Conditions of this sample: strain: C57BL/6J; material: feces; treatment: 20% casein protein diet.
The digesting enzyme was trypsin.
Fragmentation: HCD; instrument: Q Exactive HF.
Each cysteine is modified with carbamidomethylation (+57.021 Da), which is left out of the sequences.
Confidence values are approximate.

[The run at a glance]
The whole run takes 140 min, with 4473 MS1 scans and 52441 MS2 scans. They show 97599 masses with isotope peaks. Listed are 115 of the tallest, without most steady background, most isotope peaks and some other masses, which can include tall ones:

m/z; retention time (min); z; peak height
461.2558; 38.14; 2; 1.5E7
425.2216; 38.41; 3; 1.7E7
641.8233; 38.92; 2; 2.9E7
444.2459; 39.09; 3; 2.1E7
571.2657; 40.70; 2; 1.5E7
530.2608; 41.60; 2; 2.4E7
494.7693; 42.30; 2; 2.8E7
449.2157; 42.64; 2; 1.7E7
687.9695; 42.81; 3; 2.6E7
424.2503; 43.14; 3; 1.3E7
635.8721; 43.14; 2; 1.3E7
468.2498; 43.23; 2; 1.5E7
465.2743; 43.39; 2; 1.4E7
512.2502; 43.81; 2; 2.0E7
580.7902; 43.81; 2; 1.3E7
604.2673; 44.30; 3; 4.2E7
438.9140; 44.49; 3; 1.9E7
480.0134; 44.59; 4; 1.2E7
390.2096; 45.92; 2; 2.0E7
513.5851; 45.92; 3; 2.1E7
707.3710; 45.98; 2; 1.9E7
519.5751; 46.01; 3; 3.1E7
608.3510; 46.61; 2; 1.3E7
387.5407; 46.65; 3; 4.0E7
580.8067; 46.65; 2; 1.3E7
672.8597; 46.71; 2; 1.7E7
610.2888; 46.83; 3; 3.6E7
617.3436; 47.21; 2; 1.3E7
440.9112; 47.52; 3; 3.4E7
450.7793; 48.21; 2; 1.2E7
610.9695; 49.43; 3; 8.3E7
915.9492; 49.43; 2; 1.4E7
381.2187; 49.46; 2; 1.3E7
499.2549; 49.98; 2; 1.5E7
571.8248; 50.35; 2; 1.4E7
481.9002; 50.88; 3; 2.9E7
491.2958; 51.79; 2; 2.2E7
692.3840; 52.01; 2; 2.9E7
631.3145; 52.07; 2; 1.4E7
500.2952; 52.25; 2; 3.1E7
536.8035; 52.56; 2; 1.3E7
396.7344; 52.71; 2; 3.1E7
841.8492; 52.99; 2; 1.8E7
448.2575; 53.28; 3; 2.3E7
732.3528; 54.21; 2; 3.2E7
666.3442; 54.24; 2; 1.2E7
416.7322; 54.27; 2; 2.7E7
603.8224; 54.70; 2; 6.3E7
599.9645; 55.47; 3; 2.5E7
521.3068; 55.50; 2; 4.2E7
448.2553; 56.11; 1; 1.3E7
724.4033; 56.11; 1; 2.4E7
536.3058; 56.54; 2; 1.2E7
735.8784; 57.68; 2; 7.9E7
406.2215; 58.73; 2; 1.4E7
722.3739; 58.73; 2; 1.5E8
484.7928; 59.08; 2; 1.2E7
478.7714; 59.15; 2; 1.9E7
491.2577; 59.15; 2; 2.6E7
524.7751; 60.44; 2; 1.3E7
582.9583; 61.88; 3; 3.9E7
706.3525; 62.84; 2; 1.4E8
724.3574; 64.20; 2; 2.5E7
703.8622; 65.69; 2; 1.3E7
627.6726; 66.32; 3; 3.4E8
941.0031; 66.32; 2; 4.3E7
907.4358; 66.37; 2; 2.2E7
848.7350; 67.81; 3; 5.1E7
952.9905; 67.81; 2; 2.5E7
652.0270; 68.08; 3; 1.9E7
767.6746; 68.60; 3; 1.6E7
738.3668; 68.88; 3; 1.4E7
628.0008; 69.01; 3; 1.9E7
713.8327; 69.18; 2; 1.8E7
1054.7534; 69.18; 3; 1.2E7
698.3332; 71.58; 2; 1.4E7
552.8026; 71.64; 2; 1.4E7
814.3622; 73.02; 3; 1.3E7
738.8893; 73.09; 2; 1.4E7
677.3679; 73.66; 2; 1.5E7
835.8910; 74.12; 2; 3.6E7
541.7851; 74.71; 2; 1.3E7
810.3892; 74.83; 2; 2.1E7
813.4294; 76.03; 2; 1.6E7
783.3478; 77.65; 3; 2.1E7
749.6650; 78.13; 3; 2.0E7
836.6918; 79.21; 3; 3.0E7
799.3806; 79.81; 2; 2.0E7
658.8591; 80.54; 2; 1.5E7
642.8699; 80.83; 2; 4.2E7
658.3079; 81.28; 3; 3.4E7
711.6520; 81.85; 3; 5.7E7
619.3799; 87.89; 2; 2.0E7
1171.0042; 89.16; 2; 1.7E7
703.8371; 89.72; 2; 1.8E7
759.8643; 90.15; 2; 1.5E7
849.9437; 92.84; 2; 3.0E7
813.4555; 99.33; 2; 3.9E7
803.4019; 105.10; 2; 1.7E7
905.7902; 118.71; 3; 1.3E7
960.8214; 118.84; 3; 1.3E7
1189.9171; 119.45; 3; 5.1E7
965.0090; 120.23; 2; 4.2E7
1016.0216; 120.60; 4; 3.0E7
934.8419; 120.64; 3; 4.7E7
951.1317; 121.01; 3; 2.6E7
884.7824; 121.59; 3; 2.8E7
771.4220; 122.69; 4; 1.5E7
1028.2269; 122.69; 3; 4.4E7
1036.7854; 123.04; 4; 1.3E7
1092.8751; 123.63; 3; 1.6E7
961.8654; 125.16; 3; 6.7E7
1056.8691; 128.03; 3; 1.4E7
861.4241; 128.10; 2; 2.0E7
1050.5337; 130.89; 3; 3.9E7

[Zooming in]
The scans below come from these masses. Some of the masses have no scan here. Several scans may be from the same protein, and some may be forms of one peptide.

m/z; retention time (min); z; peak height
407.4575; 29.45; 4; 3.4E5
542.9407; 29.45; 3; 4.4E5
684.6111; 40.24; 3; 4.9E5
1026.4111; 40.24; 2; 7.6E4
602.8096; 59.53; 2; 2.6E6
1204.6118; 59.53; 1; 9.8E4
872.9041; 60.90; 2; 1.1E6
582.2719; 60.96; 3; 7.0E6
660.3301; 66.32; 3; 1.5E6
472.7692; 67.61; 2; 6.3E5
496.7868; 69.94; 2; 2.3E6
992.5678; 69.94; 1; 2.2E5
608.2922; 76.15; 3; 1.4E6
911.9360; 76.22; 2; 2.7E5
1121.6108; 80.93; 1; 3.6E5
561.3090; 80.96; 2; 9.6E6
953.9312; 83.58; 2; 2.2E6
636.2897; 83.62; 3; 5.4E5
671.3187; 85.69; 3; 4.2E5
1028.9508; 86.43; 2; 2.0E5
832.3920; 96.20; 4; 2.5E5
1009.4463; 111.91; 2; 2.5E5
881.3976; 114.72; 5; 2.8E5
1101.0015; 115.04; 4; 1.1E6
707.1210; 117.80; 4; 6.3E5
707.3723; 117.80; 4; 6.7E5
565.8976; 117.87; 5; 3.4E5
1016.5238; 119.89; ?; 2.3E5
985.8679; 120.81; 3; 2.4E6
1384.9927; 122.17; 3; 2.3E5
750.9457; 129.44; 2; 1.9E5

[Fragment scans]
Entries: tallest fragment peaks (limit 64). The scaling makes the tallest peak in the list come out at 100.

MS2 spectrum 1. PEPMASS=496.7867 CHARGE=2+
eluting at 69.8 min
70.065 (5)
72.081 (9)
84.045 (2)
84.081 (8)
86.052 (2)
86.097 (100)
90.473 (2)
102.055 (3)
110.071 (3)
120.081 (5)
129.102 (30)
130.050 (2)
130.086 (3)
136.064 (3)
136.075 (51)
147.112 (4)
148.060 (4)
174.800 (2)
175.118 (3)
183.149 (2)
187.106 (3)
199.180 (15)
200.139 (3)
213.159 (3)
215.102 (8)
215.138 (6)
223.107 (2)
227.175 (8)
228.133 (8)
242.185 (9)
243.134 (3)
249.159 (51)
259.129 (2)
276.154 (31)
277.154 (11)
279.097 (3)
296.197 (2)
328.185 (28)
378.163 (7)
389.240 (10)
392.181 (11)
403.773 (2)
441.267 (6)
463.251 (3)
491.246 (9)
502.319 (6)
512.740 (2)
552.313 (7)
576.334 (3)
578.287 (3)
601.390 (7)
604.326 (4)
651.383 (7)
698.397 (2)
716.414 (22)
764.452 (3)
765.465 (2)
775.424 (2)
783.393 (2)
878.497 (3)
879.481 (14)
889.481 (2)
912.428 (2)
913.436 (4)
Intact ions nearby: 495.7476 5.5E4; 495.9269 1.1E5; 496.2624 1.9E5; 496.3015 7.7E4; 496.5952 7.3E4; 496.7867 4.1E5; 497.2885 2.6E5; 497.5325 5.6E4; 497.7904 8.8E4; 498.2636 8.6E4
Matched peaks: y1 at 148.060, y2 at 276.154, y3 at 389.240, y4 at 502.319, y5 at 601.390, y6 at 716.414, y7 at 879.481, b2 at 277.154, b3 at 392.181, b4 at 491.246, b5 at 604.326, y1-H2O at 130.050, y2-NH3 at 259.129, y6-H2O at 698.397, a2 at 249.159, a4 at 463.251, a5 at 576.334, int DV-CO at 187.106, int LI-CO at 199.180, int VL at 213.159, int DV at 215.102, int LI at 227.175, int IK at 242.185, int YD at 279.097, int DVL at 328.185, int YDV at 378.163, int DVLI at 441.267, V immonium at 72.081, E-H2O immonium at 84.045, K-NH3 immonium at 84.081, L/I immonium at 86.097, E immonium at 102.055, Y immonium at 136.075
What it could be:
1) LYDVLIKE (prob. 99%)
From: Sucrase-isomaltase, intestinal (Mgam, A0A571BF69, Mus musculus)

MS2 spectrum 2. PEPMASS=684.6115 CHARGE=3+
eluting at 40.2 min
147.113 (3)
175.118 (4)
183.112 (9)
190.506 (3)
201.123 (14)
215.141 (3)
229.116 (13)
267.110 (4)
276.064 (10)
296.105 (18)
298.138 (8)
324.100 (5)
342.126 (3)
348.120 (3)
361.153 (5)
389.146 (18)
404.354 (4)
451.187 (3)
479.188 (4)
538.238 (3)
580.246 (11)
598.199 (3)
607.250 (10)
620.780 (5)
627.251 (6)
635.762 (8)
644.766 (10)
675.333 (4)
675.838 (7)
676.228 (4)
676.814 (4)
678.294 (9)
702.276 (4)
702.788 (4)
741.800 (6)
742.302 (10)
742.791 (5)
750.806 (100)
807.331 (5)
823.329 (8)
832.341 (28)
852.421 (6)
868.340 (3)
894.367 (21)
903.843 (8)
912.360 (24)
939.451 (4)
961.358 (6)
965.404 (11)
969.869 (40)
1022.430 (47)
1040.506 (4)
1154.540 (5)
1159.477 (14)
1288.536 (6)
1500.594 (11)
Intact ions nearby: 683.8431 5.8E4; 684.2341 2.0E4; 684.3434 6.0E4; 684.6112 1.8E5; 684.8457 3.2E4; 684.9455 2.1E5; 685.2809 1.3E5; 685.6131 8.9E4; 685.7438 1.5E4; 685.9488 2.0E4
Matched peaks: y1 at 175.118, y5 at 607.250, y6 at 678.294, y7 at 807.331, y8 at 894.367, y9 at 965.404, y10 at 1022.430, y11 at 1159.477, y11^2 at 580.246, y12 at 1288.536, y12^2 at 644.766, y13^2 at 702.276, y14 at 1500.594, y14^2 at 750.806, y15^2 at 832.341, y16^2 at 912.360, y17^2 at 969.869, b2 at 229.116, b3 at 389.146, b16^2 at 903.843, y12-H2O^2 at 635.762, y14-H2O^2 at 741.800, y14-NH3^2 at 742.302, y15-H2O^2 at 823.329, y17-NH3^2 at 961.358, a2 at 201.123, a3 at 361.153, int DC at 276.064, int CY-CO at 296.105, int CY at 324.100, int PDE at 342.126, int PDEH at 479.188
What it could be:
1) IDCYPDEHGASEANCSAR (prob. 99%)
From: Sucrase-isomaltase, intestinal (Mgam, A0A571BF69, Mus musculus)

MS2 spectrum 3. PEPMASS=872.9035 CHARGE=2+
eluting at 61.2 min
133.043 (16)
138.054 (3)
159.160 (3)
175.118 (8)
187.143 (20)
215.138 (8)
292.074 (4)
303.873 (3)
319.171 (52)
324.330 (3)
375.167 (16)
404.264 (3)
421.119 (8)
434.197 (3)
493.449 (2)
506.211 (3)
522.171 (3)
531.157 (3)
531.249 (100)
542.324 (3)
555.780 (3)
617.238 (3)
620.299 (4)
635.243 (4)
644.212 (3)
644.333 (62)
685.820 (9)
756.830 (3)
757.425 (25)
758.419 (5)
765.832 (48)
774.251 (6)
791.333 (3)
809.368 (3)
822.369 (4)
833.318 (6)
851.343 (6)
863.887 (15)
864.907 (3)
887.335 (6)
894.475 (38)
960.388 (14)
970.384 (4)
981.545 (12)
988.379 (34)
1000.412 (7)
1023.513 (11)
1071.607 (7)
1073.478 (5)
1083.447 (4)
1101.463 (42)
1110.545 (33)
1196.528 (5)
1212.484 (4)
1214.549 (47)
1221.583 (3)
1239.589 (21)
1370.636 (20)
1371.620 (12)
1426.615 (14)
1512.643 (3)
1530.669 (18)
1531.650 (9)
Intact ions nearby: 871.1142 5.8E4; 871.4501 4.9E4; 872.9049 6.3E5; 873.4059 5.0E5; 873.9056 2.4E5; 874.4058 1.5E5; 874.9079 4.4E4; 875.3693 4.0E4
Matched peaks: y1 at 175.118, y3 at 319.171, y4 at 434.197, y5 at 531.249, y6 at 644.333, y7 at 757.425, y8 at 894.475, y9 at 1023.513, y10 at 1110.545, y10^2 at 555.780, y11 at 1239.589, y11^2 at 620.299, y12 at 1370.636, y12^2 at 685.820, y13 at 1530.669, y13^2 at 765.832, y14^2 at 822.369, b2 at 215.138, b3 at 375.167, b4 at 506.211, b5 at 635.243, b8 at 988.379, b9 at 1101.463, b10 at 1214.549, b12 at 1426.615, y11-H2O at 1221.583, y13-H2O at 1512.643, y13-H2O^2 at 756.830, b5-H2O at 617.238, b7-H2O at 833.318, b8-H2O at 970.384, b9-H2O at 1083.447, b10-H2O at 1196.528, a2 at 187.143, a8 at 960.388, precursor-H2O^2 at 863.887, int CM at 292.074, int CME at 421.119, C(cam) immonium at 133.043
What it could be:
1) TLCMESEHILPDGSR (prob. 99%)
From: Sucrase-isomaltase, intestinal (Mgam, A0A571BF69, Mus musculus)

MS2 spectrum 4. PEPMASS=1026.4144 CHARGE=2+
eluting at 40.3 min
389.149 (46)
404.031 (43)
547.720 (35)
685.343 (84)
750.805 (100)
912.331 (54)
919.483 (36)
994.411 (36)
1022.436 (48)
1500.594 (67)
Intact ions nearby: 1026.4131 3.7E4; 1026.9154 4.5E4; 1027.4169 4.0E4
The same neutral mass as scan 2, in a different charge state and at about the same time. Recurring here: that scan's b3, y10, y14 and y14^2.
Matched peaks: y10 at 1022.436, y14 at 1500.594, y14^2 at 750.805, b3 at 389.149
What it could be:
1) IDCYPDEHGASEANCSAR (prob. 60%)
From: Sucrase-isomaltase, intestinal (Mgam, A0A571BF69, Mus musculus), if the peptide is right

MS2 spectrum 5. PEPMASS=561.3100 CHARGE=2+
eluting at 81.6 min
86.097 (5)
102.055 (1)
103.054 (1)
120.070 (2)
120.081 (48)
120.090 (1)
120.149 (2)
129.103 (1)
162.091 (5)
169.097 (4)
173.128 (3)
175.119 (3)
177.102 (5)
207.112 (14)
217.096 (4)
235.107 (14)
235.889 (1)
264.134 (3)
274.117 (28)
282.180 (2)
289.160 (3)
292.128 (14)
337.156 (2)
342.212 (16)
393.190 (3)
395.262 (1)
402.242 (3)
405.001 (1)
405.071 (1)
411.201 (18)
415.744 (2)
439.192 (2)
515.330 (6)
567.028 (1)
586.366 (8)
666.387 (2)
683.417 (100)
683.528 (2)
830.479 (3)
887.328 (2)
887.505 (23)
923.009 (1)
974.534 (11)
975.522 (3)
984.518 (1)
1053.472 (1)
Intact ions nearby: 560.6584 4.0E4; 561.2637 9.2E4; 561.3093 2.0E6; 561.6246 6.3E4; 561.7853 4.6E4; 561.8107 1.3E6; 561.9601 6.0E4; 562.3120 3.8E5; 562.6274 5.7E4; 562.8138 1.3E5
Matched peaks: y1 at 175.119, y2 at 289.160, y3 at 402.242, y4 at 515.330, y5 at 586.366, y6 at 683.417, y6^2 at 342.212, y7 at 830.479, y7^2 at 415.744, y8 at 887.505, y9 at 974.534, b2 at 235.107, b3 at 292.128, b4 at 439.192, y6-NH3 at 666.387, b2-H2O at 217.096, b3-H2O at 274.117, a2 at 207.112, a3 at 264.134, a4 at 411.201, int PA at 169.097, int PAL at 282.180, int PALI at 395.262, L/I immonium at 86.097, F immonium at 120.081
What it could be:
1) FSGFPALINR (prob. 99%)
From: Sucrase-isomaltase, intestinal (Mgam, A0A571BF69, Mus musculus)

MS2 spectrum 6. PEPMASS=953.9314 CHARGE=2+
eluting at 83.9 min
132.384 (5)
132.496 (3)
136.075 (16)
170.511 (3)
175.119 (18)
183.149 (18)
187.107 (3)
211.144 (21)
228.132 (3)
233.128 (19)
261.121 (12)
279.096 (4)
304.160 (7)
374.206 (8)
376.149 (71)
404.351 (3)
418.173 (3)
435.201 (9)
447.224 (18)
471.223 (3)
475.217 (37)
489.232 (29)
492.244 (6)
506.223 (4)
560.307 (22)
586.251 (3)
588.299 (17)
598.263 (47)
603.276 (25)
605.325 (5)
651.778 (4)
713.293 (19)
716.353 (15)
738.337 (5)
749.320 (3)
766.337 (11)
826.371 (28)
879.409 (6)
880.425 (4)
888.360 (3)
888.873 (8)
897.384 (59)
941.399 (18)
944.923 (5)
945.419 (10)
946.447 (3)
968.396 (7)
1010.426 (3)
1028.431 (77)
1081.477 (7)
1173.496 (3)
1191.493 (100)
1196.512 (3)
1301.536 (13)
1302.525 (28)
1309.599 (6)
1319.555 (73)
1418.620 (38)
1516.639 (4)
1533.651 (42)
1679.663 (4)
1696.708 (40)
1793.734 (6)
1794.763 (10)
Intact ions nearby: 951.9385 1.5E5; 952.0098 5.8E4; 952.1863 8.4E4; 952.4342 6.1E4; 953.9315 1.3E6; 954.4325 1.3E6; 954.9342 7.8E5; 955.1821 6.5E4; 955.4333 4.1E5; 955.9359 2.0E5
Matched peaks: y1 at 175.119, y2 at 304.160, y3 at 435.201, y4 at 598.263, y5 at 713.293, y6 at 826.371, y7 at 941.399, y8 at 1028.431, y9 at 1191.493, y10 at 1319.555, y11 at 1418.620, y12 at 1533.651, y13 at 1696.708, y14^2 at 897.384, b2 at 211.144, b3 at 374.206, b4 at 489.232, b5 at 588.299, b6 at 716.353, b9 at 1081.477, b11 at 1309.599, y3-NH3 at 418.173, y8-H2O at 1010.426, y10-H2O at 1301.536, y10-NH3 at 1302.525, y14-NH3^2 at 888.873, b4-H2O at 471.223, a2 at 183.149, a5 at 560.307, precursor-H2O^2 at 944.923, precursor-NH3^2 at 945.419, int VQ at 228.132, int PY-CO at 233.128, int PY at 261.121, int YD at 279.096, int PYD at 376.149, int PYDV at 475.217, int YDVQ at 506.223, int PYDVQ at 603.276, int PYDVQY at 766.337, Y immonium at 136.075
What it could be:
1) IPYDVQYSDIDYMER (prob. 99%)
From: Sucrase-isomaltase, intestinal (Mgam, A0A571BF69, Mus musculus)

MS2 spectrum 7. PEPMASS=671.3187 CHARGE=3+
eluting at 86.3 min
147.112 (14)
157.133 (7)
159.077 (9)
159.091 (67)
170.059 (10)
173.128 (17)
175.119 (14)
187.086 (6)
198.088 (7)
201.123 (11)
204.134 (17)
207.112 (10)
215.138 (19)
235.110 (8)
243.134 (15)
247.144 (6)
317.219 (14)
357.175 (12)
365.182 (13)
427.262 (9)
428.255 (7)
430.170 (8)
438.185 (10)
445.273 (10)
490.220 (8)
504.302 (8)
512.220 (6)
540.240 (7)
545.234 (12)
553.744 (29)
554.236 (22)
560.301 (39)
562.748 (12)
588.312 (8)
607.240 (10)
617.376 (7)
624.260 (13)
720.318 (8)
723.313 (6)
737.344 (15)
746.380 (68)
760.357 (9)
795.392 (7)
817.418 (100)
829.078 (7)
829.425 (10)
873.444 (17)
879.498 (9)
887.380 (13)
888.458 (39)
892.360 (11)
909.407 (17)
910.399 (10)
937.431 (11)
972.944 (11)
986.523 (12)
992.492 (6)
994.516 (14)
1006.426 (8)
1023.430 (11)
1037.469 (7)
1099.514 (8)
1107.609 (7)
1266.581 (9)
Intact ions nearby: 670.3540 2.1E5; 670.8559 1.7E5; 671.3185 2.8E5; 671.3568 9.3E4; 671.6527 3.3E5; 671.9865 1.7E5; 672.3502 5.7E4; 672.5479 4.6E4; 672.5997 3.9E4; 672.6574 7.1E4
Matched peaks: y1 at 147.112, y2 at 204.134, y3 at 317.219, y4 at 445.273, y5 at 560.301, y6 at 746.380, y7 at 817.418, y8 at 888.458, b4 at 438.185, b5 at 624.260, b6 at 737.344, b8 at 909.407, b9 at 1023.430, b9^2 at 512.220, b10^2 at 562.748, b12 at 1266.581, y4-H2O at 427.262, y4-NH3 at 428.255, y6-NH3^2 at 365.182, b9-NH3 at 1006.426, b10-H2O^2 at 553.744, b10-NH3^2 at 554.236, int DQL at 357.175, int WDQ at 430.170, W immonium at 159.091
What it could be:
1) WGGHWLGDNTAAWDQLGK (prob. 99%)
From: Sucrase-isomaltase, intestinal (Mgam, A0A571BF69, Mus musculus)

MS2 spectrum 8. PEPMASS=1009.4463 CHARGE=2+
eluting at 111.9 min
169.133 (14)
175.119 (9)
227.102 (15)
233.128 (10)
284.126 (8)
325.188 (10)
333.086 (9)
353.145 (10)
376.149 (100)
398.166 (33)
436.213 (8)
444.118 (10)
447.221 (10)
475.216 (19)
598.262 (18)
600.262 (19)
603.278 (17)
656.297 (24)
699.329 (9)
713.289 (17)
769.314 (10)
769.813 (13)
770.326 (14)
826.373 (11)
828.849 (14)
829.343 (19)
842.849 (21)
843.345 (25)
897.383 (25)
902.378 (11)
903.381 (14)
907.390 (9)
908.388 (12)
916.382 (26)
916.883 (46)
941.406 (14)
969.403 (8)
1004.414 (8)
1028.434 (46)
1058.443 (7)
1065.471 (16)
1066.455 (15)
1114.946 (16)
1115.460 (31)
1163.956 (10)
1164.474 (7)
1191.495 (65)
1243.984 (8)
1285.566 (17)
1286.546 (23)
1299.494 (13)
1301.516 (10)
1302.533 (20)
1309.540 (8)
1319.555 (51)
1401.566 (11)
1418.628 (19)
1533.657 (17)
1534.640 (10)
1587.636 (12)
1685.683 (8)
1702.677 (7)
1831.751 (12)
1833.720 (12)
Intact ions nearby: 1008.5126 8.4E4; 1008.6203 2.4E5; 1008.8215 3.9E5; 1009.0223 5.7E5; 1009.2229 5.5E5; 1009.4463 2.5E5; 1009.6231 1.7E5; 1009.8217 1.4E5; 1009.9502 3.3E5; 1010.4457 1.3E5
Against scan 6, this peptide measures about 111.03 Da heavier. Shared peaks include scan 6's y6, y7, y8, y9, y10, y11, y12 and y14^2. Shifted by that mass: that scan's b4 to 600.262 (b5 here), b5 to 699.329 (b6 here).
Matched peaks: y1 at 175.119, y4 at 598.262, y5 at 713.289, y6 at 826.373, y7 at 941.406, y8 at 1028.434, y9 at 1191.495, y10 at 1319.555, y11 at 1418.628, y12 at 1533.657, y14^2 at 897.383, b5 at 600.262, b6 at 699.329, y10-NH3 at 1302.533, int PYD at 376.149, int PYDV at 475.216, int PYDVQ at 603.278
What it could be:
1) [Gln->pyro-Glu]-QIPYDVQYSDIDYMER (prob. 99%)
From: Sucrase-isomaltase, intestinal (Mgam, A0A571BF69, Mus musculus)

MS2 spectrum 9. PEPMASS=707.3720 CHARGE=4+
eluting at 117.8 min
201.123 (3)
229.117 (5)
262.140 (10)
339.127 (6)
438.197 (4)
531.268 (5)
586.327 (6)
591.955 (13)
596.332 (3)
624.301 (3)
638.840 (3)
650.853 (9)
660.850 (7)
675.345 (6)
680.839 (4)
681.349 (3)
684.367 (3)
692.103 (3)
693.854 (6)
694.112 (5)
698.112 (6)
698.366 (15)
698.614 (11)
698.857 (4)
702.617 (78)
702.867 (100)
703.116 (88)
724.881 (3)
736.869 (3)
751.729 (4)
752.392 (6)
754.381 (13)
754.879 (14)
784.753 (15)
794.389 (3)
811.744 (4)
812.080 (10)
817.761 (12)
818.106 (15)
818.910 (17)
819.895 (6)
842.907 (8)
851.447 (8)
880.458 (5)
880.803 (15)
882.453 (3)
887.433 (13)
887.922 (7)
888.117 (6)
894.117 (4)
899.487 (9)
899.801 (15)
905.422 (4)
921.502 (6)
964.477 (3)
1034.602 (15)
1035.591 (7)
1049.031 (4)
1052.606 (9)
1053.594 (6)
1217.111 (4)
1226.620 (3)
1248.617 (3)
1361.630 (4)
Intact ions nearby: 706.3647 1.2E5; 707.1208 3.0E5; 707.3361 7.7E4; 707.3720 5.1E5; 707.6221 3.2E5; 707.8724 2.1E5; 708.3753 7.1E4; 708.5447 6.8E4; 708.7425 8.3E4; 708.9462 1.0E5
Matched peaks: y2 at 262.140, y5 at 675.345, y7 at 905.422, y8^2 at 531.268, y10^2 at 624.301, y11^2 at 680.839, y12^2 at 754.381, y13^2 at 818.910, y14^2 at 887.433, y14^3 at 591.955, y17^2 at 1049.031, y18^3 at 751.729, y19^3 at 784.753, y21^3 at 851.447, y21^4 at 638.840, y22^3 at 880.458, y23^3 at 899.487, b10 at 1052.606, b21^3 at 817.761, b9-H2O at 921.502, b10-H2O at 1034.602, b10-NH3 at 1035.591, b11-H2O^2 at 586.327, b12-H2O^2 at 650.853, b13-NH3^2 at 724.881, b21-H2O^2 at 1217.111, precursor-H2O^4 at 702.617, precursor-NH3^4 at 702.867, int TV at 201.123, int ID at 229.117, precursor-NH3^4 iso1 at 703.116, y12^2 iso1 at 754.879
What it could be:
1) EGSTVVRPLLHEFLADRETWNIDK picked at isotope +1 (prob. 99%)
From: Sucrase-isomaltase, intestinal (Mgam, A0A571BF69, Mus musculus)

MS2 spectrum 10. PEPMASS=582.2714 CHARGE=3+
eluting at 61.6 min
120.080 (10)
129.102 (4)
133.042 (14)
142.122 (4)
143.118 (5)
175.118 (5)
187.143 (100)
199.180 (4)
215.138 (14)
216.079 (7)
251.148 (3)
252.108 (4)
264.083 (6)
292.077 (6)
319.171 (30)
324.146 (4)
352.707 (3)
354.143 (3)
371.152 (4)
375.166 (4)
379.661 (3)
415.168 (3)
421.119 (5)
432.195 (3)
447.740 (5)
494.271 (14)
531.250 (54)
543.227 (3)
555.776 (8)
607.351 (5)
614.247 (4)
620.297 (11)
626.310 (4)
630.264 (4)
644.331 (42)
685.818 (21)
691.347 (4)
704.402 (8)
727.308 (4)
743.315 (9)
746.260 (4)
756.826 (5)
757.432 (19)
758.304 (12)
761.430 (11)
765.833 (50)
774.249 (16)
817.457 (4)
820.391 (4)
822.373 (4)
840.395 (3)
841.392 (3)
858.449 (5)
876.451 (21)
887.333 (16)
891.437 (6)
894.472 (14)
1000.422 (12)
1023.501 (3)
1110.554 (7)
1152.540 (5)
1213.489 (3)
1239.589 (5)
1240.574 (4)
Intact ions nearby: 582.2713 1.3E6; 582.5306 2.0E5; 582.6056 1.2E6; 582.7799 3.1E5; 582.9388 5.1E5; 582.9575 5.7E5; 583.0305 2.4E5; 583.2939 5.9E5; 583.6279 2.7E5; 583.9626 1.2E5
Same neutral mass as scan 3, in a different charge state and at about the same time. The peaks in common include scan 3's y8, y10, y10^2, y11, y11^2, y12^2, y13^2 and y14^2.
Matched peaks: y1 at 175.118, y3 at 319.171, y5 at 531.250, y6 at 644.331, y8 at 894.472, y8^2 at 447.740, y10 at 1110.554, y10^2 at 555.776, y11 at 1239.589, y11^2 at 620.297, y12^2 at 685.818, y13^2 at 765.833, y14^2 at 822.373, b2 at 215.138, b3 at 375.166, y13-H2O^2 at 756.826, a2 at 187.143, int HI at 251.148, int CM-CO at 264.083, int CM at 292.077, int CME at 421.119, C(cam) immonium at 133.042
What it could be:
1) TLCMESEHILPDGSR (prob. 99%)
From: Sucrase-isomaltase, intestinal (Mgam, A0A571BF69, Mus musculus)
Probably co-isolated: FSHSGNQLDGPITAFR [z=3] - y4 at 494.271, y5 at 607.351, y6 at 704.402, y7 at 761.430, y8 at 876.451

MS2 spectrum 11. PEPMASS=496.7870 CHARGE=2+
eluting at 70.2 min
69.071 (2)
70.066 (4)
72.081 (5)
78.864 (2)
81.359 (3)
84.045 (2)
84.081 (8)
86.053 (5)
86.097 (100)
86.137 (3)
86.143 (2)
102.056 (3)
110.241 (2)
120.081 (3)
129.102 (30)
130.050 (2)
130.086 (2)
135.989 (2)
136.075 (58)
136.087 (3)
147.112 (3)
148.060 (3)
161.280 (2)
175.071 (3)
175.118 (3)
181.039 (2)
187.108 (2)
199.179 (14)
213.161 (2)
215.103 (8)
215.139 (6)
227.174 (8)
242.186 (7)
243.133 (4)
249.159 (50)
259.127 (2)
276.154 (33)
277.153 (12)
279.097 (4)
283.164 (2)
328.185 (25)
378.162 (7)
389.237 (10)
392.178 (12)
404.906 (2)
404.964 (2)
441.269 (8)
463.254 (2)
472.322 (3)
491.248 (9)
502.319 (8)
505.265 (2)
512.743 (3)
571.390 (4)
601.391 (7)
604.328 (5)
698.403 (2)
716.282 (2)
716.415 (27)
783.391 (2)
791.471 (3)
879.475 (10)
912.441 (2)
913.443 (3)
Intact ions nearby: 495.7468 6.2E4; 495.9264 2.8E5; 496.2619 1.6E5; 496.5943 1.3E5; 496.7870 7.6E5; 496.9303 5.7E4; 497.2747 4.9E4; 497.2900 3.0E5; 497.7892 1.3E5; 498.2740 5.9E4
Same precursor as scan 1 and at about the same time. The peaks in common include scan 1's b5, y1, y2, y3, y4, y5, y6 and y7.
Matched peaks: y1 at 148.060, y2 at 276.154, y3 at 389.237, y4 at 502.319, y5 at 601.391, y6 at 716.415, y7 at 879.475, b2 at 277.153, b3 at 392.178, b4 at 491.248, b5 at 604.328, y1-H2O at 130.050, y2-NH3 at 259.127, y6-H2O at 698.403, a2 at 249.159, a4 at 463.254, int DV-CO at 187.108, int LI-CO at 199.179, int VL at 213.161, int DV at 215.103, int LI at 227.174, int IK at 242.186, int YD at 279.097, int DVL at 328.185, int YDV at 378.162, int DVLI at 441.269, V immonium at 72.081, E-H2O immonium at 84.045, K-NH3 immonium at 84.081, L/I immonium at 86.097, E immonium at 102.056, Y immonium at 136.075
What it could be:
1) LYDVLIKE (prob. 99%)
From: Sucrase-isomaltase, intestinal (Mgam, A0A571BF69, Mus musculus)

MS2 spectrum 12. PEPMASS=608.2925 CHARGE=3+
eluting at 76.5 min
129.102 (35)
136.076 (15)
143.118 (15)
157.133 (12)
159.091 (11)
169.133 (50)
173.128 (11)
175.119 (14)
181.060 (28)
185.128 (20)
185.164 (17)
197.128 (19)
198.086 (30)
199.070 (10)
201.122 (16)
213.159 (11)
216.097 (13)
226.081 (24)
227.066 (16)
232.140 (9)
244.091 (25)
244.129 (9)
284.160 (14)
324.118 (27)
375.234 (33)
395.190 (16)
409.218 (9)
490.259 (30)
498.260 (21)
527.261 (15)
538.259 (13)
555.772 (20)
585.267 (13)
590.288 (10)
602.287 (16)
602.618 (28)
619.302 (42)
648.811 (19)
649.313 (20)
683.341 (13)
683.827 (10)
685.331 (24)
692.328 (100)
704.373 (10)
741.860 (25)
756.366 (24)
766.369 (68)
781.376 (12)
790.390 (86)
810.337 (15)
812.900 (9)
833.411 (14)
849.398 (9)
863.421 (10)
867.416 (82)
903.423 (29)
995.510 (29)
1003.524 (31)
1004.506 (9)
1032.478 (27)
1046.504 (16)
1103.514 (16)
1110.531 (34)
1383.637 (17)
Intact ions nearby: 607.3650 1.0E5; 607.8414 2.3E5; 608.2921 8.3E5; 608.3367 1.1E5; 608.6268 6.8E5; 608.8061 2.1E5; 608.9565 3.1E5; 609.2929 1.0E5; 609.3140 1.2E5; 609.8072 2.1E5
Matched peaks: y1 at 175.119, y3 at 375.234, y4 at 490.259, y5 at 619.302, y6 at 766.369, y7 at 867.416, y8 at 995.510, y8^2 at 498.260, y9 at 1110.531, y9^2 at 555.772, y10^2 at 648.811, y11 at 1383.637, y11^2 at 692.328, y12^2 at 741.860, y13^2 at 790.390, y13^3 at 527.261, b2 at 244.091, y7-H2O at 849.398, y13-H2O^2 at 781.376, b2-H2O at 226.081, b2-NH3 at 227.066, b3-NH3 at 324.118, b7-H2O at 810.337, a2 at 216.097, precursor-H2O^3 at 602.287, precursor-NH3^3 at 602.618, int PV-CO at 169.133, int IS-CO at 173.128, int PV at 197.128, int IS at 201.122, int DK at 244.129, int PVS at 284.160, int PVSWD at 585.267, W immonium at 159.091, y10^2 iso1 at 649.313
What it could be:
1) QDPVSWDKTFEDISR (prob. 99%)
From: Sucrase-isomaltase, intestinal (Mgam, A0A571BF69, Mus musculus)

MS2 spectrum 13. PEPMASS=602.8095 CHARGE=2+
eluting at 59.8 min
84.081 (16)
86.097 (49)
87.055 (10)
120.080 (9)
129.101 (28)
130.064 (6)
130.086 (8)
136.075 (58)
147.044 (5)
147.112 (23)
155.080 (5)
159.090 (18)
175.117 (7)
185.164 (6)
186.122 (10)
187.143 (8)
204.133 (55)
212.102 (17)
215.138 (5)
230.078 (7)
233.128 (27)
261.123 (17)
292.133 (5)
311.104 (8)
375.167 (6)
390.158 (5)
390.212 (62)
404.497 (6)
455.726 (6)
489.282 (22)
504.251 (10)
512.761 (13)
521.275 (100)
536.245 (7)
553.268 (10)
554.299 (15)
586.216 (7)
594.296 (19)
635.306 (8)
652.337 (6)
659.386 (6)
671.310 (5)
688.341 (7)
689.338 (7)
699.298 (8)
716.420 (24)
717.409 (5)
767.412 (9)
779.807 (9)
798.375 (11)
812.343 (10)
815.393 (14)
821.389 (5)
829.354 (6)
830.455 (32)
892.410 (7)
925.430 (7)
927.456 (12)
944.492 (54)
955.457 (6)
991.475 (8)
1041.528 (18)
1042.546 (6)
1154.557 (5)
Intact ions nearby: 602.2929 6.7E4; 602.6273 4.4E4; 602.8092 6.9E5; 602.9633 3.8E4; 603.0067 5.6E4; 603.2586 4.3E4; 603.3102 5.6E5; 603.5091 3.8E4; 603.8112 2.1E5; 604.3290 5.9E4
Matched peaks: y1 at 147.112, y2 at 204.133, y3 at 390.212, y4 at 489.282, y6 at 659.386, y7 at 716.420, y8 at 830.455, y9 at 944.492, y10 at 1041.528, y10^2 at 521.275, b2 at 261.123, b3 at 375.167, b8 at 815.393, y1-H2O at 129.101, y1-NH3 at 130.086, y2-H2O at 186.122, y9-NH3 at 927.456, y10-NH3^2 at 512.761, b6-NH3 at 586.216, b7-NH3 at 699.298, b8-NH3 at 798.375, a2 at 233.128, precursor-NH3^2 at 594.296, int PN at 212.102, int PNNGGI at 553.268, K-NH3 immonium at 84.081, L/I immonium at 86.097, N immonium at 87.055, Y immonium at 136.075, W immonium at 159.090
What it could be:
1) YPNNGGIVWGK (prob. 99%)
From: Sucrase-isomaltase, intestinal (Mgam, A0A571BF69, Mus musculus)

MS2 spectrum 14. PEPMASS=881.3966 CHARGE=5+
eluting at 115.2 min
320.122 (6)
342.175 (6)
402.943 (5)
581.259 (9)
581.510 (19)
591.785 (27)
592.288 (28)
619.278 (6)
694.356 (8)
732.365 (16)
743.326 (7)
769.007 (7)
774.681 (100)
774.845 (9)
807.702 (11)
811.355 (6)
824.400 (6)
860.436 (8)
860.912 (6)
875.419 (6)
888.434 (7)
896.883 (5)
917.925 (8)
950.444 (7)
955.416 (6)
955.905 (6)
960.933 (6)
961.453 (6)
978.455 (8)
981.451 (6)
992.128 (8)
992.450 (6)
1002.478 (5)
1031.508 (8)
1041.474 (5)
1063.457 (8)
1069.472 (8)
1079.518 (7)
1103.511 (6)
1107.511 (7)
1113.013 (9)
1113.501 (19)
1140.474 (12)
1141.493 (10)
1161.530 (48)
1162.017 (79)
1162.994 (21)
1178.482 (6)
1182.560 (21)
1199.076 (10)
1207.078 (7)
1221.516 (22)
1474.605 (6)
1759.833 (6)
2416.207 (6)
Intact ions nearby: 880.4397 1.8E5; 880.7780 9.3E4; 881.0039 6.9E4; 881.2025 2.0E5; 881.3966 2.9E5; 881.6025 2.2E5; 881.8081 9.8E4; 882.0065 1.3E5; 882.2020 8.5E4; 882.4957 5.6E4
Matched peaks: y6 at 694.356, y10 at 1182.560, y10^2 at 591.785, y14^2 at 824.400, y19^2 at 1069.472, y21^2 at 1161.530, y21^3 at 774.681, y22^3 at 807.702, b3 at 320.122, b5 at 619.278, b6 at 732.365, b10 at 1221.516, b13-H2O at 1474.605, y10^2 iso1 at 592.288
What it could be:
1) FDGLWIDMNEPSSFVN[Deamidated]GAVPSGCSDATLNHPPYMPHVEGR picked at isotope +1 (prob. 75%)
2) FDGLWIDMNEPSSFVNGAVPSGCSDATLNHPPYMPHVEGR picked at isotope +2 (prob. 5%)
3) FDGLWIDMNEPSSFVNGAVPSGCSDATLN[Deamidated]HPPYMPHVEGR picked at isotope +1 (prob. 5%)
From: Sucrase-isomaltase, intestinal (Mgam, A0A571BF69, Mus musculus)

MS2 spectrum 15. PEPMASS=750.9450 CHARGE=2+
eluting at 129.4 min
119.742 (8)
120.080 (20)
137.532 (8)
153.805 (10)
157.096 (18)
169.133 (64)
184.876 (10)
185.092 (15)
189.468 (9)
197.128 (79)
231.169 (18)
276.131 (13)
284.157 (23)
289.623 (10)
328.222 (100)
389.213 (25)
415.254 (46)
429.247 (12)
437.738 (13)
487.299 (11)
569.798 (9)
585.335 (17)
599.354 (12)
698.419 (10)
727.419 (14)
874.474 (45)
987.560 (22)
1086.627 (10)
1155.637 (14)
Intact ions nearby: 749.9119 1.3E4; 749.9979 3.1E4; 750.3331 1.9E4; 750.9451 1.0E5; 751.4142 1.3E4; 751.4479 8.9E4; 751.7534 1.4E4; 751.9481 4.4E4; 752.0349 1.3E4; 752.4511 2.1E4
Matched peaks: y2 at 231.169, y3 at 328.222, y4 at 415.254, b2 at 276.131, b3 at 389.213, b7 at 727.419, b8 at 874.474, b9 at 987.560, b10 at 1086.627, b11-H2O at 1155.637, int SP-CO at 157.096, int PV-CO at 169.133, int SP at 185.092, int PV at 197.128, int VSP at 284.157, int PAFL at 429.247, F immonium at 120.080
What it could be:
1) QFLLGPAFLVSPVL (prob. 99%)
From: Sucrase-isomaltase, intestinal (Mgam, A0A571BF69, Mus musculus)

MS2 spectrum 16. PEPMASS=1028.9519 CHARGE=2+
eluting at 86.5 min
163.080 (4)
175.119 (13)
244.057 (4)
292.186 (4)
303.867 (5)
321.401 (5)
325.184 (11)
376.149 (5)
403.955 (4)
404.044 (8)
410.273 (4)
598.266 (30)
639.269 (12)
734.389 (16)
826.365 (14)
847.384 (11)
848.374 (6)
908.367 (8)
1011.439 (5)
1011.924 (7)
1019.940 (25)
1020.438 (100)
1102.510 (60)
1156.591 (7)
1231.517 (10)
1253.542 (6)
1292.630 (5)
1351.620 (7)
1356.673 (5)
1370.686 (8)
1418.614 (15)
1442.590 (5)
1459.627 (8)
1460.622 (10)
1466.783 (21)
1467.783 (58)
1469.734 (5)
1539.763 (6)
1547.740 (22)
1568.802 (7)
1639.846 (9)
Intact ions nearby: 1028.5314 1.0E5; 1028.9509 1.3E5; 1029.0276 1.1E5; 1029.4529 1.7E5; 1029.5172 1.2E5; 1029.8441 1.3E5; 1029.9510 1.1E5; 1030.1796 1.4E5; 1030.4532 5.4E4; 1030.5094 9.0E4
Matched peaks: y1 at 175.119, y4 at 598.266, y6 at 826.365, y11 at 1418.614, y14^2 at 908.367, b5 at 639.269, b10 at 1231.517, b12 at 1459.627, b7-H2O at 848.374, b8-H2O at 1011.439, b12-NH3 at 1442.590, precursor-H2O^2 at 1019.940, precursor-NH3^2 at 1020.438, b12 iso1 at 1460.622
What it could be:
1) QIPYDVQYSDIDYMER and a sodium ion in place of a proton (+21.982 Da), position not fixed by the fragments (prob. 40%)
From: Sucrase-isomaltase, intestinal (Mgam, A0A571BF69, Mus musculus), if the peptide is right

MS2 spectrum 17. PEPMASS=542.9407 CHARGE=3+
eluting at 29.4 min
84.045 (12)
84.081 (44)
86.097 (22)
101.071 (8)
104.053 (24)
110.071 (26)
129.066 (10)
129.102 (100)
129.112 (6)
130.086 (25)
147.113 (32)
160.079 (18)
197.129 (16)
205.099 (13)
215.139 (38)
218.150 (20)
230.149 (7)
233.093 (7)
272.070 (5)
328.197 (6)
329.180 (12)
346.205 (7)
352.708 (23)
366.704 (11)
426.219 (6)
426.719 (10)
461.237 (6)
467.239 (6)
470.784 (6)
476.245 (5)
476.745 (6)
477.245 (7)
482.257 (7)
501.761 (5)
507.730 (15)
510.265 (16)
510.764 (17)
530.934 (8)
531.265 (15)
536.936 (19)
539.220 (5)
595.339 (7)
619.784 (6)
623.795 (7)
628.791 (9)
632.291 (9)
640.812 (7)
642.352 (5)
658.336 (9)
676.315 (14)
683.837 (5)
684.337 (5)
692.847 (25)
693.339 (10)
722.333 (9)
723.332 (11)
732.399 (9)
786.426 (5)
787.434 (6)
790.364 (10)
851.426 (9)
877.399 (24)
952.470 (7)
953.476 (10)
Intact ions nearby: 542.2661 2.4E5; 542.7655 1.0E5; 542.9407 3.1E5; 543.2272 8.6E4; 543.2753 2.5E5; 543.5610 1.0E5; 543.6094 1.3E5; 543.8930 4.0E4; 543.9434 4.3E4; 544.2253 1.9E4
Matched peaks: y1 at 147.113, y2 at 218.150, y3 at 346.205, y4 at 461.237, y6 at 676.315, y7 at 790.364, y8 at 877.399, y9^2 at 507.730, y11^2 at 628.791, y12^2 at 692.847, b8^2 at 476.245, y1-H2O at 129.102, y1-NH3 at 130.086, y3-H2O at 328.197, y3-NH3 at 329.180, y11-H2O^2 at 619.784, y12-H2O^2 at 683.837, y12-NH3^2 at 684.337, b4-H2O at 482.257, b5-H2O at 595.339, b6-H2O at 732.399, b6-H2O^2 at 366.704, b8-H2O^2 at 467.239, b9-H2O^2 at 510.764, b11-H2O^2 at 632.291, a2 at 215.139, precursor-H2O^3 at 536.936, E-H2O immonium at 84.045, K-NH3 immonium at 84.081, L/I immonium at 86.097, Q immonium at 101.071, H immonium at 110.071
What it could be:
1) EIKELHSNSQDQAK (prob. 99%)
From: Sucrase-isomaltase, intestinal (Mgam, A0A571BF69, Mus musculus)

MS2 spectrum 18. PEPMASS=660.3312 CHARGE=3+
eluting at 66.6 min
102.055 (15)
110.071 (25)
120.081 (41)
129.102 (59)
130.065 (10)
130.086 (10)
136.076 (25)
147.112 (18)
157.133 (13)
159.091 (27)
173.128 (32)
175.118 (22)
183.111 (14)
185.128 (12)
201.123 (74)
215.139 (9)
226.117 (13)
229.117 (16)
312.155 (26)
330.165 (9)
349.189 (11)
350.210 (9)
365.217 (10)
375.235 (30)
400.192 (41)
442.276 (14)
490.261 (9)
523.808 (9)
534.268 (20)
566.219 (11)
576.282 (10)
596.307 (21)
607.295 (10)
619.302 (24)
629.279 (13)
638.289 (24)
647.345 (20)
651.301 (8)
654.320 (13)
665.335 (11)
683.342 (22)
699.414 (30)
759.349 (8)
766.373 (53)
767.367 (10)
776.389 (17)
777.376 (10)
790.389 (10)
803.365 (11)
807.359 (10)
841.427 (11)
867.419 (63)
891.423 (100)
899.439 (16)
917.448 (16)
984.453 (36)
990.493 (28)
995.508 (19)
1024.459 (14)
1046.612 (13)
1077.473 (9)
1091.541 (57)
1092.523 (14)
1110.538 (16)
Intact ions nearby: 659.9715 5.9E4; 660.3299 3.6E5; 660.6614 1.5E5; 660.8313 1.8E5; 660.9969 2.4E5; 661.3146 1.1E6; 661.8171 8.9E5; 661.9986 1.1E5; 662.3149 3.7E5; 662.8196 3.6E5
Against scan 12, this peptide measures about 156.12 Da heavier. Recurring here: scan 12's y3, y4, y5, y6, y7, y8, y9 and y13^2.
Matched peaks: y1 at 175.118, y3 at 375.235, y4 at 490.261, y5 at 619.302, y6 at 766.373, y7 at 867.419, y8 at 995.508, y9 at 1110.538, y13^2 at 790.389, b3 at 400.192, b5 at 596.307, b6 at 683.342, b8 at 984.453, b10^2 at 607.295, y9-H2O at 1092.523, b6-H2O at 665.335, precursor-H2O^3 at 654.320, int DPV at 312.155, E immonium at 102.055, F immonium at 120.081, W immonium at 159.091
What it could be:
1) RQDPVSWDKTFEDISR (prob. 90%)
From: Sucrase-isomaltase, intestinal (Mgam, A0A571BF69, Mus musculus)

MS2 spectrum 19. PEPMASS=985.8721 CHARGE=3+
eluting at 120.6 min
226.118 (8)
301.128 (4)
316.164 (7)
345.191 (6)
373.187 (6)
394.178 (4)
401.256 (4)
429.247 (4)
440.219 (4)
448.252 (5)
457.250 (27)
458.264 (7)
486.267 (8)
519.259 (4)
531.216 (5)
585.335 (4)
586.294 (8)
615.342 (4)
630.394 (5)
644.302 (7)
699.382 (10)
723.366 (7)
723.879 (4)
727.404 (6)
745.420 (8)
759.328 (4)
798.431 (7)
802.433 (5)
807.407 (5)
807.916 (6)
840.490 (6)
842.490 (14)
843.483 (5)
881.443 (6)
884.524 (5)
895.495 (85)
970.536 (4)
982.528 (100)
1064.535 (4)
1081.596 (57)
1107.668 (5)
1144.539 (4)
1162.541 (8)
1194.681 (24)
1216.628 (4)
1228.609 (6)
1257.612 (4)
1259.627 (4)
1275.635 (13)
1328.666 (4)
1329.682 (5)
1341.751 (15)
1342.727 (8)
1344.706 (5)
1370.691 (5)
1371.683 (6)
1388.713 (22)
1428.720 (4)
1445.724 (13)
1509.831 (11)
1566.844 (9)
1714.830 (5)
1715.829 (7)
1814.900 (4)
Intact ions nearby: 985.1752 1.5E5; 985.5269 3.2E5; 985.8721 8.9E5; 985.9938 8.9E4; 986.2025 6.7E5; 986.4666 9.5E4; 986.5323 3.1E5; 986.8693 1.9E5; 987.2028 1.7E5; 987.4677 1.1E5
Matched peaks: y4 at 457.250, y5 at 586.294, y6 at 699.382, y8 at 895.495, y8^2 at 448.252, y9 at 982.528, y10 at 1081.596, y11 at 1194.681, y12 at 1341.751, y14 at 1509.831, y15 at 1566.844, y16^2 at 840.490, y18^2 at 970.536, b4 at 531.216, b5 at 644.302, b6 at 759.328, b9 at 1162.541, b10 at 1275.635, b11 at 1388.713, b12 at 1445.724, b12^2 at 723.366, b14^2 at 807.407, y4-NH3 at 440.219, b9-H2O at 1144.539, b10-H2O at 1257.612, b11-H2O at 1370.691, b11-NH3 at 1371.683, b12-NH3 at 1428.720, int GPA at 226.118, int WN at 301.128, int PAF at 316.164, int GPAF at 373.187, int PAFL at 429.247, b14^2 iso1 at 807.916
What it could be:
1) ETWNIDKQFLLGPAFLVSPVLEPNAR picked at isotope +1 (prob. 90%)
From: Sucrase-isomaltase, intestinal (Mgam, A0A571BF69, Mus musculus)

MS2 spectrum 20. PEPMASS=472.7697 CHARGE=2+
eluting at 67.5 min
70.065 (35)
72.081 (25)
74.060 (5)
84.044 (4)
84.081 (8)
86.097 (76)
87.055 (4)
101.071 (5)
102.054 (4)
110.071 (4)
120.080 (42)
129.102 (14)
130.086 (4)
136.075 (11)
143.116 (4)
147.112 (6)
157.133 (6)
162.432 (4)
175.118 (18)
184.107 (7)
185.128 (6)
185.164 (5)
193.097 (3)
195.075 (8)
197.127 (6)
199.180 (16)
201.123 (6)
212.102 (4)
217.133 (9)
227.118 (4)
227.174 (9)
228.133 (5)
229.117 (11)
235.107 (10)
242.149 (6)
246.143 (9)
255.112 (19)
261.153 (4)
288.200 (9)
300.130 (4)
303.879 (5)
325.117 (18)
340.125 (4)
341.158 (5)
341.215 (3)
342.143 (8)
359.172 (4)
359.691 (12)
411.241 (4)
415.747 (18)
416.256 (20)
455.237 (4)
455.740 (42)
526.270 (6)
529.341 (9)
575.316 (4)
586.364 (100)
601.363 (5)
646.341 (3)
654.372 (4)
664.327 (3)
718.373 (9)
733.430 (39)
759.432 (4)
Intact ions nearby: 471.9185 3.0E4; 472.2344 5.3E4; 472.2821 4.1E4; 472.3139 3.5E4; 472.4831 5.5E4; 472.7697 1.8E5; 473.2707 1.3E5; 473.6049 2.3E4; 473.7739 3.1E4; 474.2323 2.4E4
Matched peaks: y1 at 175.118, y2 at 288.200, y3 at 416.256, y4 at 529.341, y5 at 586.364, y6 at 733.430, y7^2 at 415.747, b2 at 212.102, b3 at 359.172, b2-NH3 at 195.075, b3-H2O at 341.158, b3-NH3 at 342.143, a1 at 87.055, a2 at 184.107, int IQ at 242.149, P immonium at 70.065, Q-NH3 immonium at 84.044, L/I immonium at 86.097, Q immonium at 101.071, F immonium at 120.080
What it could be:
1) NPFGIQIR (prob. 99%)
From: Sucrase-isomaltase, intestinal (Mgam, A0A571BF69, Mus musculus)

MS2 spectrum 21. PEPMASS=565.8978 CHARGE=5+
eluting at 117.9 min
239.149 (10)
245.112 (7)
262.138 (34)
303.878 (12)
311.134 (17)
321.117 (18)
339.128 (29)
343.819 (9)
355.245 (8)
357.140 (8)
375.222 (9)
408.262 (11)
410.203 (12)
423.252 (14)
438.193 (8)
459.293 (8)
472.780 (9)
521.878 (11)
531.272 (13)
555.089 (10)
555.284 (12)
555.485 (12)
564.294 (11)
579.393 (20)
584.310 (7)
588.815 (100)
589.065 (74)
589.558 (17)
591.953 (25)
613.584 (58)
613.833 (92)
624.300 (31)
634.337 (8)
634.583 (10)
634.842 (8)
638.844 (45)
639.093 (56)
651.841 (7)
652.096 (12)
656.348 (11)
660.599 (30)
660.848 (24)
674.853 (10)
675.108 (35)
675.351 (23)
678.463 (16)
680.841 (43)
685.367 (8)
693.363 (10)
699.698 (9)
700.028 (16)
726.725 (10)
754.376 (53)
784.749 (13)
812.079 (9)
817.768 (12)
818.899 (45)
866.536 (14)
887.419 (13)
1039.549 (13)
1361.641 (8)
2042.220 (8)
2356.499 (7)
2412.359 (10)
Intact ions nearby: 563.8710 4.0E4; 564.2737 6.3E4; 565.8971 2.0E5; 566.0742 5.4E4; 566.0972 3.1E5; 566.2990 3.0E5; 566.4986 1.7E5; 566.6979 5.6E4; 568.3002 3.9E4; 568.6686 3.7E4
Matched peaks: y2 at 262.138, y3 at 375.222, y5 at 675.351, y8^2 at 531.272, y10^2 at 624.300, y11^2 at 680.841, y12^2 at 754.376, y13^2 at 818.899, y14^2 at 887.419, y14^3 at 591.953, y17^3 at 699.698, y19^3 at 784.749, y20^3 at 817.768, y2-NH3 at 245.112, b4-H2O at 357.140, int VVR at 355.245, y17^3 iso1 at 700.028
What it could be:
1) EGSTVVRPLLHEFLADRETWNIDK (prob. 90%)
From: Sucrase-isomaltase, intestinal (Mgam, A0A571BF69, Mus musculus)

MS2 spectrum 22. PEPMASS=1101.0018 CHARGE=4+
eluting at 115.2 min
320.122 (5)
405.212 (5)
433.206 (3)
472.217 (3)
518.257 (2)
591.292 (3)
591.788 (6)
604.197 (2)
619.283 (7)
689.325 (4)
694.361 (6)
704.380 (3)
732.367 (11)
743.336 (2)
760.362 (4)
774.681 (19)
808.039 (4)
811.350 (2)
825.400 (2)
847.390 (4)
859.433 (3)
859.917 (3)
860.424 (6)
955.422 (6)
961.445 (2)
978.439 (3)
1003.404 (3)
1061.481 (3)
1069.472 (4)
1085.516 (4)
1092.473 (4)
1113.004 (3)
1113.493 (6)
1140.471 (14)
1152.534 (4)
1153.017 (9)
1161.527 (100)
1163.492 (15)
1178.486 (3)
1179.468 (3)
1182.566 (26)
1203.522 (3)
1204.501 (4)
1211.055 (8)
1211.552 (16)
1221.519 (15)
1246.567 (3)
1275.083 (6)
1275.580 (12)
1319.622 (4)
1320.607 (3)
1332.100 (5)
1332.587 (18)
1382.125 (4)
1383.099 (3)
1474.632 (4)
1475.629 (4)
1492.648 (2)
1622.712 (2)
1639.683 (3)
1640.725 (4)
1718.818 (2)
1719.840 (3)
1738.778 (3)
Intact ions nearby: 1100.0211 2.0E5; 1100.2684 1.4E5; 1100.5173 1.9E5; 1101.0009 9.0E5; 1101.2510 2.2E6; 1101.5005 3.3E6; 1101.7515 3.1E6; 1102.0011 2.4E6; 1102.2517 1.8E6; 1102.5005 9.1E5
Matched peaks: y6 at 694.361, y7 at 825.400, y9 at 1085.516, y10 at 1182.566, y10^2 at 591.788, y11 at 1319.622, y15 at 1718.818, y15^2 at 859.917, y19^2 at 1069.472, y20^2 at 1113.004, y21^2 at 1161.527, y21^3 at 774.681, y22^2 at 1211.055, y23^2 at 1246.567, y24^2 at 1275.083, y25^2 at 1332.100, b3 at 320.122, b4 at 433.206, b5 at 619.283, b6 at 732.367, b7 at 847.390, b8 at 978.439, b9 at 1092.473, b10 at 1221.519, b13 at 1492.648, b14 at 1639.683, b15 at 1738.778, y21-NH3^2 at 1153.017, b10-H2O at 1203.522, b10-NH3 at 1204.501, b13-H2O at 1474.632, b13-NH3 at 1475.629, a4 at 405.212, a5 at 591.292, int DGLW at 472.217, int PSSFV at 518.257, int PSGCSD at 604.197, y15^2 iso1 at 860.424, y22^2 iso1 at 1211.552, y24^2 iso1 at 1275.580
What it could be:
1) FDGLWIDMNEPSSFVNGAVPSGCSDATLNHPPYMPHVEGR (prob. 99%)
From: Sucrase-isomaltase, intestinal (Mgam, A0A571BF69, Mus musculus)

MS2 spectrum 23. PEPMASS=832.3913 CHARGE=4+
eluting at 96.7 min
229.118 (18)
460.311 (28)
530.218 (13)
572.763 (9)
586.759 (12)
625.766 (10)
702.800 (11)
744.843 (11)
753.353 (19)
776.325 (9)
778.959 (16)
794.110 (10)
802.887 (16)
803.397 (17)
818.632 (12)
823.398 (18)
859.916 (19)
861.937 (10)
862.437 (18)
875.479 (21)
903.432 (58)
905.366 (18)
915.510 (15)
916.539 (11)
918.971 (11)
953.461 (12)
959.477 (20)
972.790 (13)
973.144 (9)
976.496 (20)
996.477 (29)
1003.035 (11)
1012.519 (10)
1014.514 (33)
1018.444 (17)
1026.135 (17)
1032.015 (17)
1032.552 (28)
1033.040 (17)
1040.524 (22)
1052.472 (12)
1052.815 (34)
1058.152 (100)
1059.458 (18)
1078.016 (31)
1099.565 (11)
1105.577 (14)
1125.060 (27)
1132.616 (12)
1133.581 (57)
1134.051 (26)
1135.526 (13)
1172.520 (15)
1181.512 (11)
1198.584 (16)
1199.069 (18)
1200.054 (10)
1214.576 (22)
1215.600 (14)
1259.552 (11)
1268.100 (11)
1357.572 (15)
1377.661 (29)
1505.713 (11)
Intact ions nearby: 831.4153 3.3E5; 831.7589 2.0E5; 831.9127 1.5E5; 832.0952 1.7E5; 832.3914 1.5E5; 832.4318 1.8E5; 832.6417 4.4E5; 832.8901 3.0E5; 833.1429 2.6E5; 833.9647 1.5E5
Matched peaks: y4 at 460.311, y9 at 875.479, y11 at 1099.565, y13 at 1377.661, y14 at 1505.713, y14^2 at 753.353, y15^2 at 802.887, y16^2 at 859.916, y17^2 at 903.432, y19^2 at 996.477, y20^2 at 1078.016, y22^2 at 1199.069, y28^3 at 1058.152, b9^2 at 530.218, b10 at 1172.520, b10^2 at 586.759, y14-NH3^2 at 744.843, b12-H2O^2 at 702.800
What it could be:
1) GPPCYFAHELYSVSNVQYDSHGATADISLK (prob. 90%)
From: Sucrase-isomaltase, intestinal (Mgam, A0A571BF69, Mus musculus)

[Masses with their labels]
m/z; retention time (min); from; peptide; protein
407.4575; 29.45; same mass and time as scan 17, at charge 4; EIKELHSNSQDQAK; Mgam
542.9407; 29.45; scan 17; EIKELHSNSQDQAK; Mgam
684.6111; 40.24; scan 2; IDCYPDEHGASEANCSAR; Mgam
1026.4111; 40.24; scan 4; IDCYPDEHGASEANCSAR (uncertain); Mgam, if the peptide is right
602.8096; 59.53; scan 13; YPNNGGIVWGK; Mgam
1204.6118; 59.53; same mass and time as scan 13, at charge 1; YPNNGGIVWGK; Mgam
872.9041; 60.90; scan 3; TLCMESEHILPDGSR; Mgam
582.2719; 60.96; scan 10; TLCMESEHILPDGSR; Mgam
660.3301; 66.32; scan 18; RQDPVSWDKTFEDISR; Mgam
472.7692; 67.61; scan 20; NPFGIQIR; Mgam
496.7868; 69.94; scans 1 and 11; LYDVLIKE; Mgam
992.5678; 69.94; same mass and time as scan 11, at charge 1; LYDVLIKE; Mgam
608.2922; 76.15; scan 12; QDPVSWDKTFEDISR; Mgam
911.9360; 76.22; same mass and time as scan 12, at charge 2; QDPVSWDKTFEDISR; Mgam
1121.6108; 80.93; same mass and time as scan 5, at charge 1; FSGFPALINR; Mgam
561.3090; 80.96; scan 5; FSGFPALINR; Mgam
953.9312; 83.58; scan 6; IPYDVQYSDIDYMER; Mgam
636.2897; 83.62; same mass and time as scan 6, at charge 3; IPYDVQYSDIDYMER; Mgam
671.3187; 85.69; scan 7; WGGHWLGDNTAAWDQLGK; Mgam
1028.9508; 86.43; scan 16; QIPYDVQYSDIDYMER with a sodium ion in place of a proton (+21.982 Da) (unlocalised) (only a guess); Mgam, if the peptide is right
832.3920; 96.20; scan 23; GPPCYFAHELYSVSNVQYDSHGATADISLK; Mgam
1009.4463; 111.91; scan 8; [Gln->pyro-Glu]-QIPYDVQYSDIDYMER; Mgam
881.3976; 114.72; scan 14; FDGLWIDMNEPSSFVN[Deamidated]GAVPSGCSDATLNHPPYMPHVEGR picked at isotope +1 (uncertain); Mgam
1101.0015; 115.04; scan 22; FDGLWIDMNEPSSFVNGAVPSGCSDATLNHPPYMPHVEGR; Mgam
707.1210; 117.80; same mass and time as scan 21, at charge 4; EGSTVVRPLLHEFLADRETWNIDK; Mgam
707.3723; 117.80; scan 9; EGSTVVRPLLHEFLADRETWNIDK picked at isotope +1; Mgam
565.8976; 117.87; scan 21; EGSTVVRPLLHEFLADRETWNIDK; Mgam
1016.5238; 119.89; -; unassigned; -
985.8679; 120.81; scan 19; ETWNIDKQFLLGPAFLVSPVLEPNAR picked at isotope +1; Mgam
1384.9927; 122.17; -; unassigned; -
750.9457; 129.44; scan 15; QFLLGPAFLVSPVL; Mgam

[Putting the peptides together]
- Scans 1, 2, 3, 5, 6, 7, 8, 9, 10, 11, 12, 13, 14, 15, 17, 18, 19, 20, 21, 22 and 23: 17 peptides of Sucrase-isomaltase, intestinal (Mgam, A0A571BF69, Mus musculus). These scans cover residues 938-955, 967-996, 1056-1071, 1244-1259, 1269-1278, 1317-1327, 1371-1384, 1388-1427, 1435-1449, 1493-1510, 1565-1580 and 1603-1645 of its 3616 residues. Scans 4 and 16 may belong here too.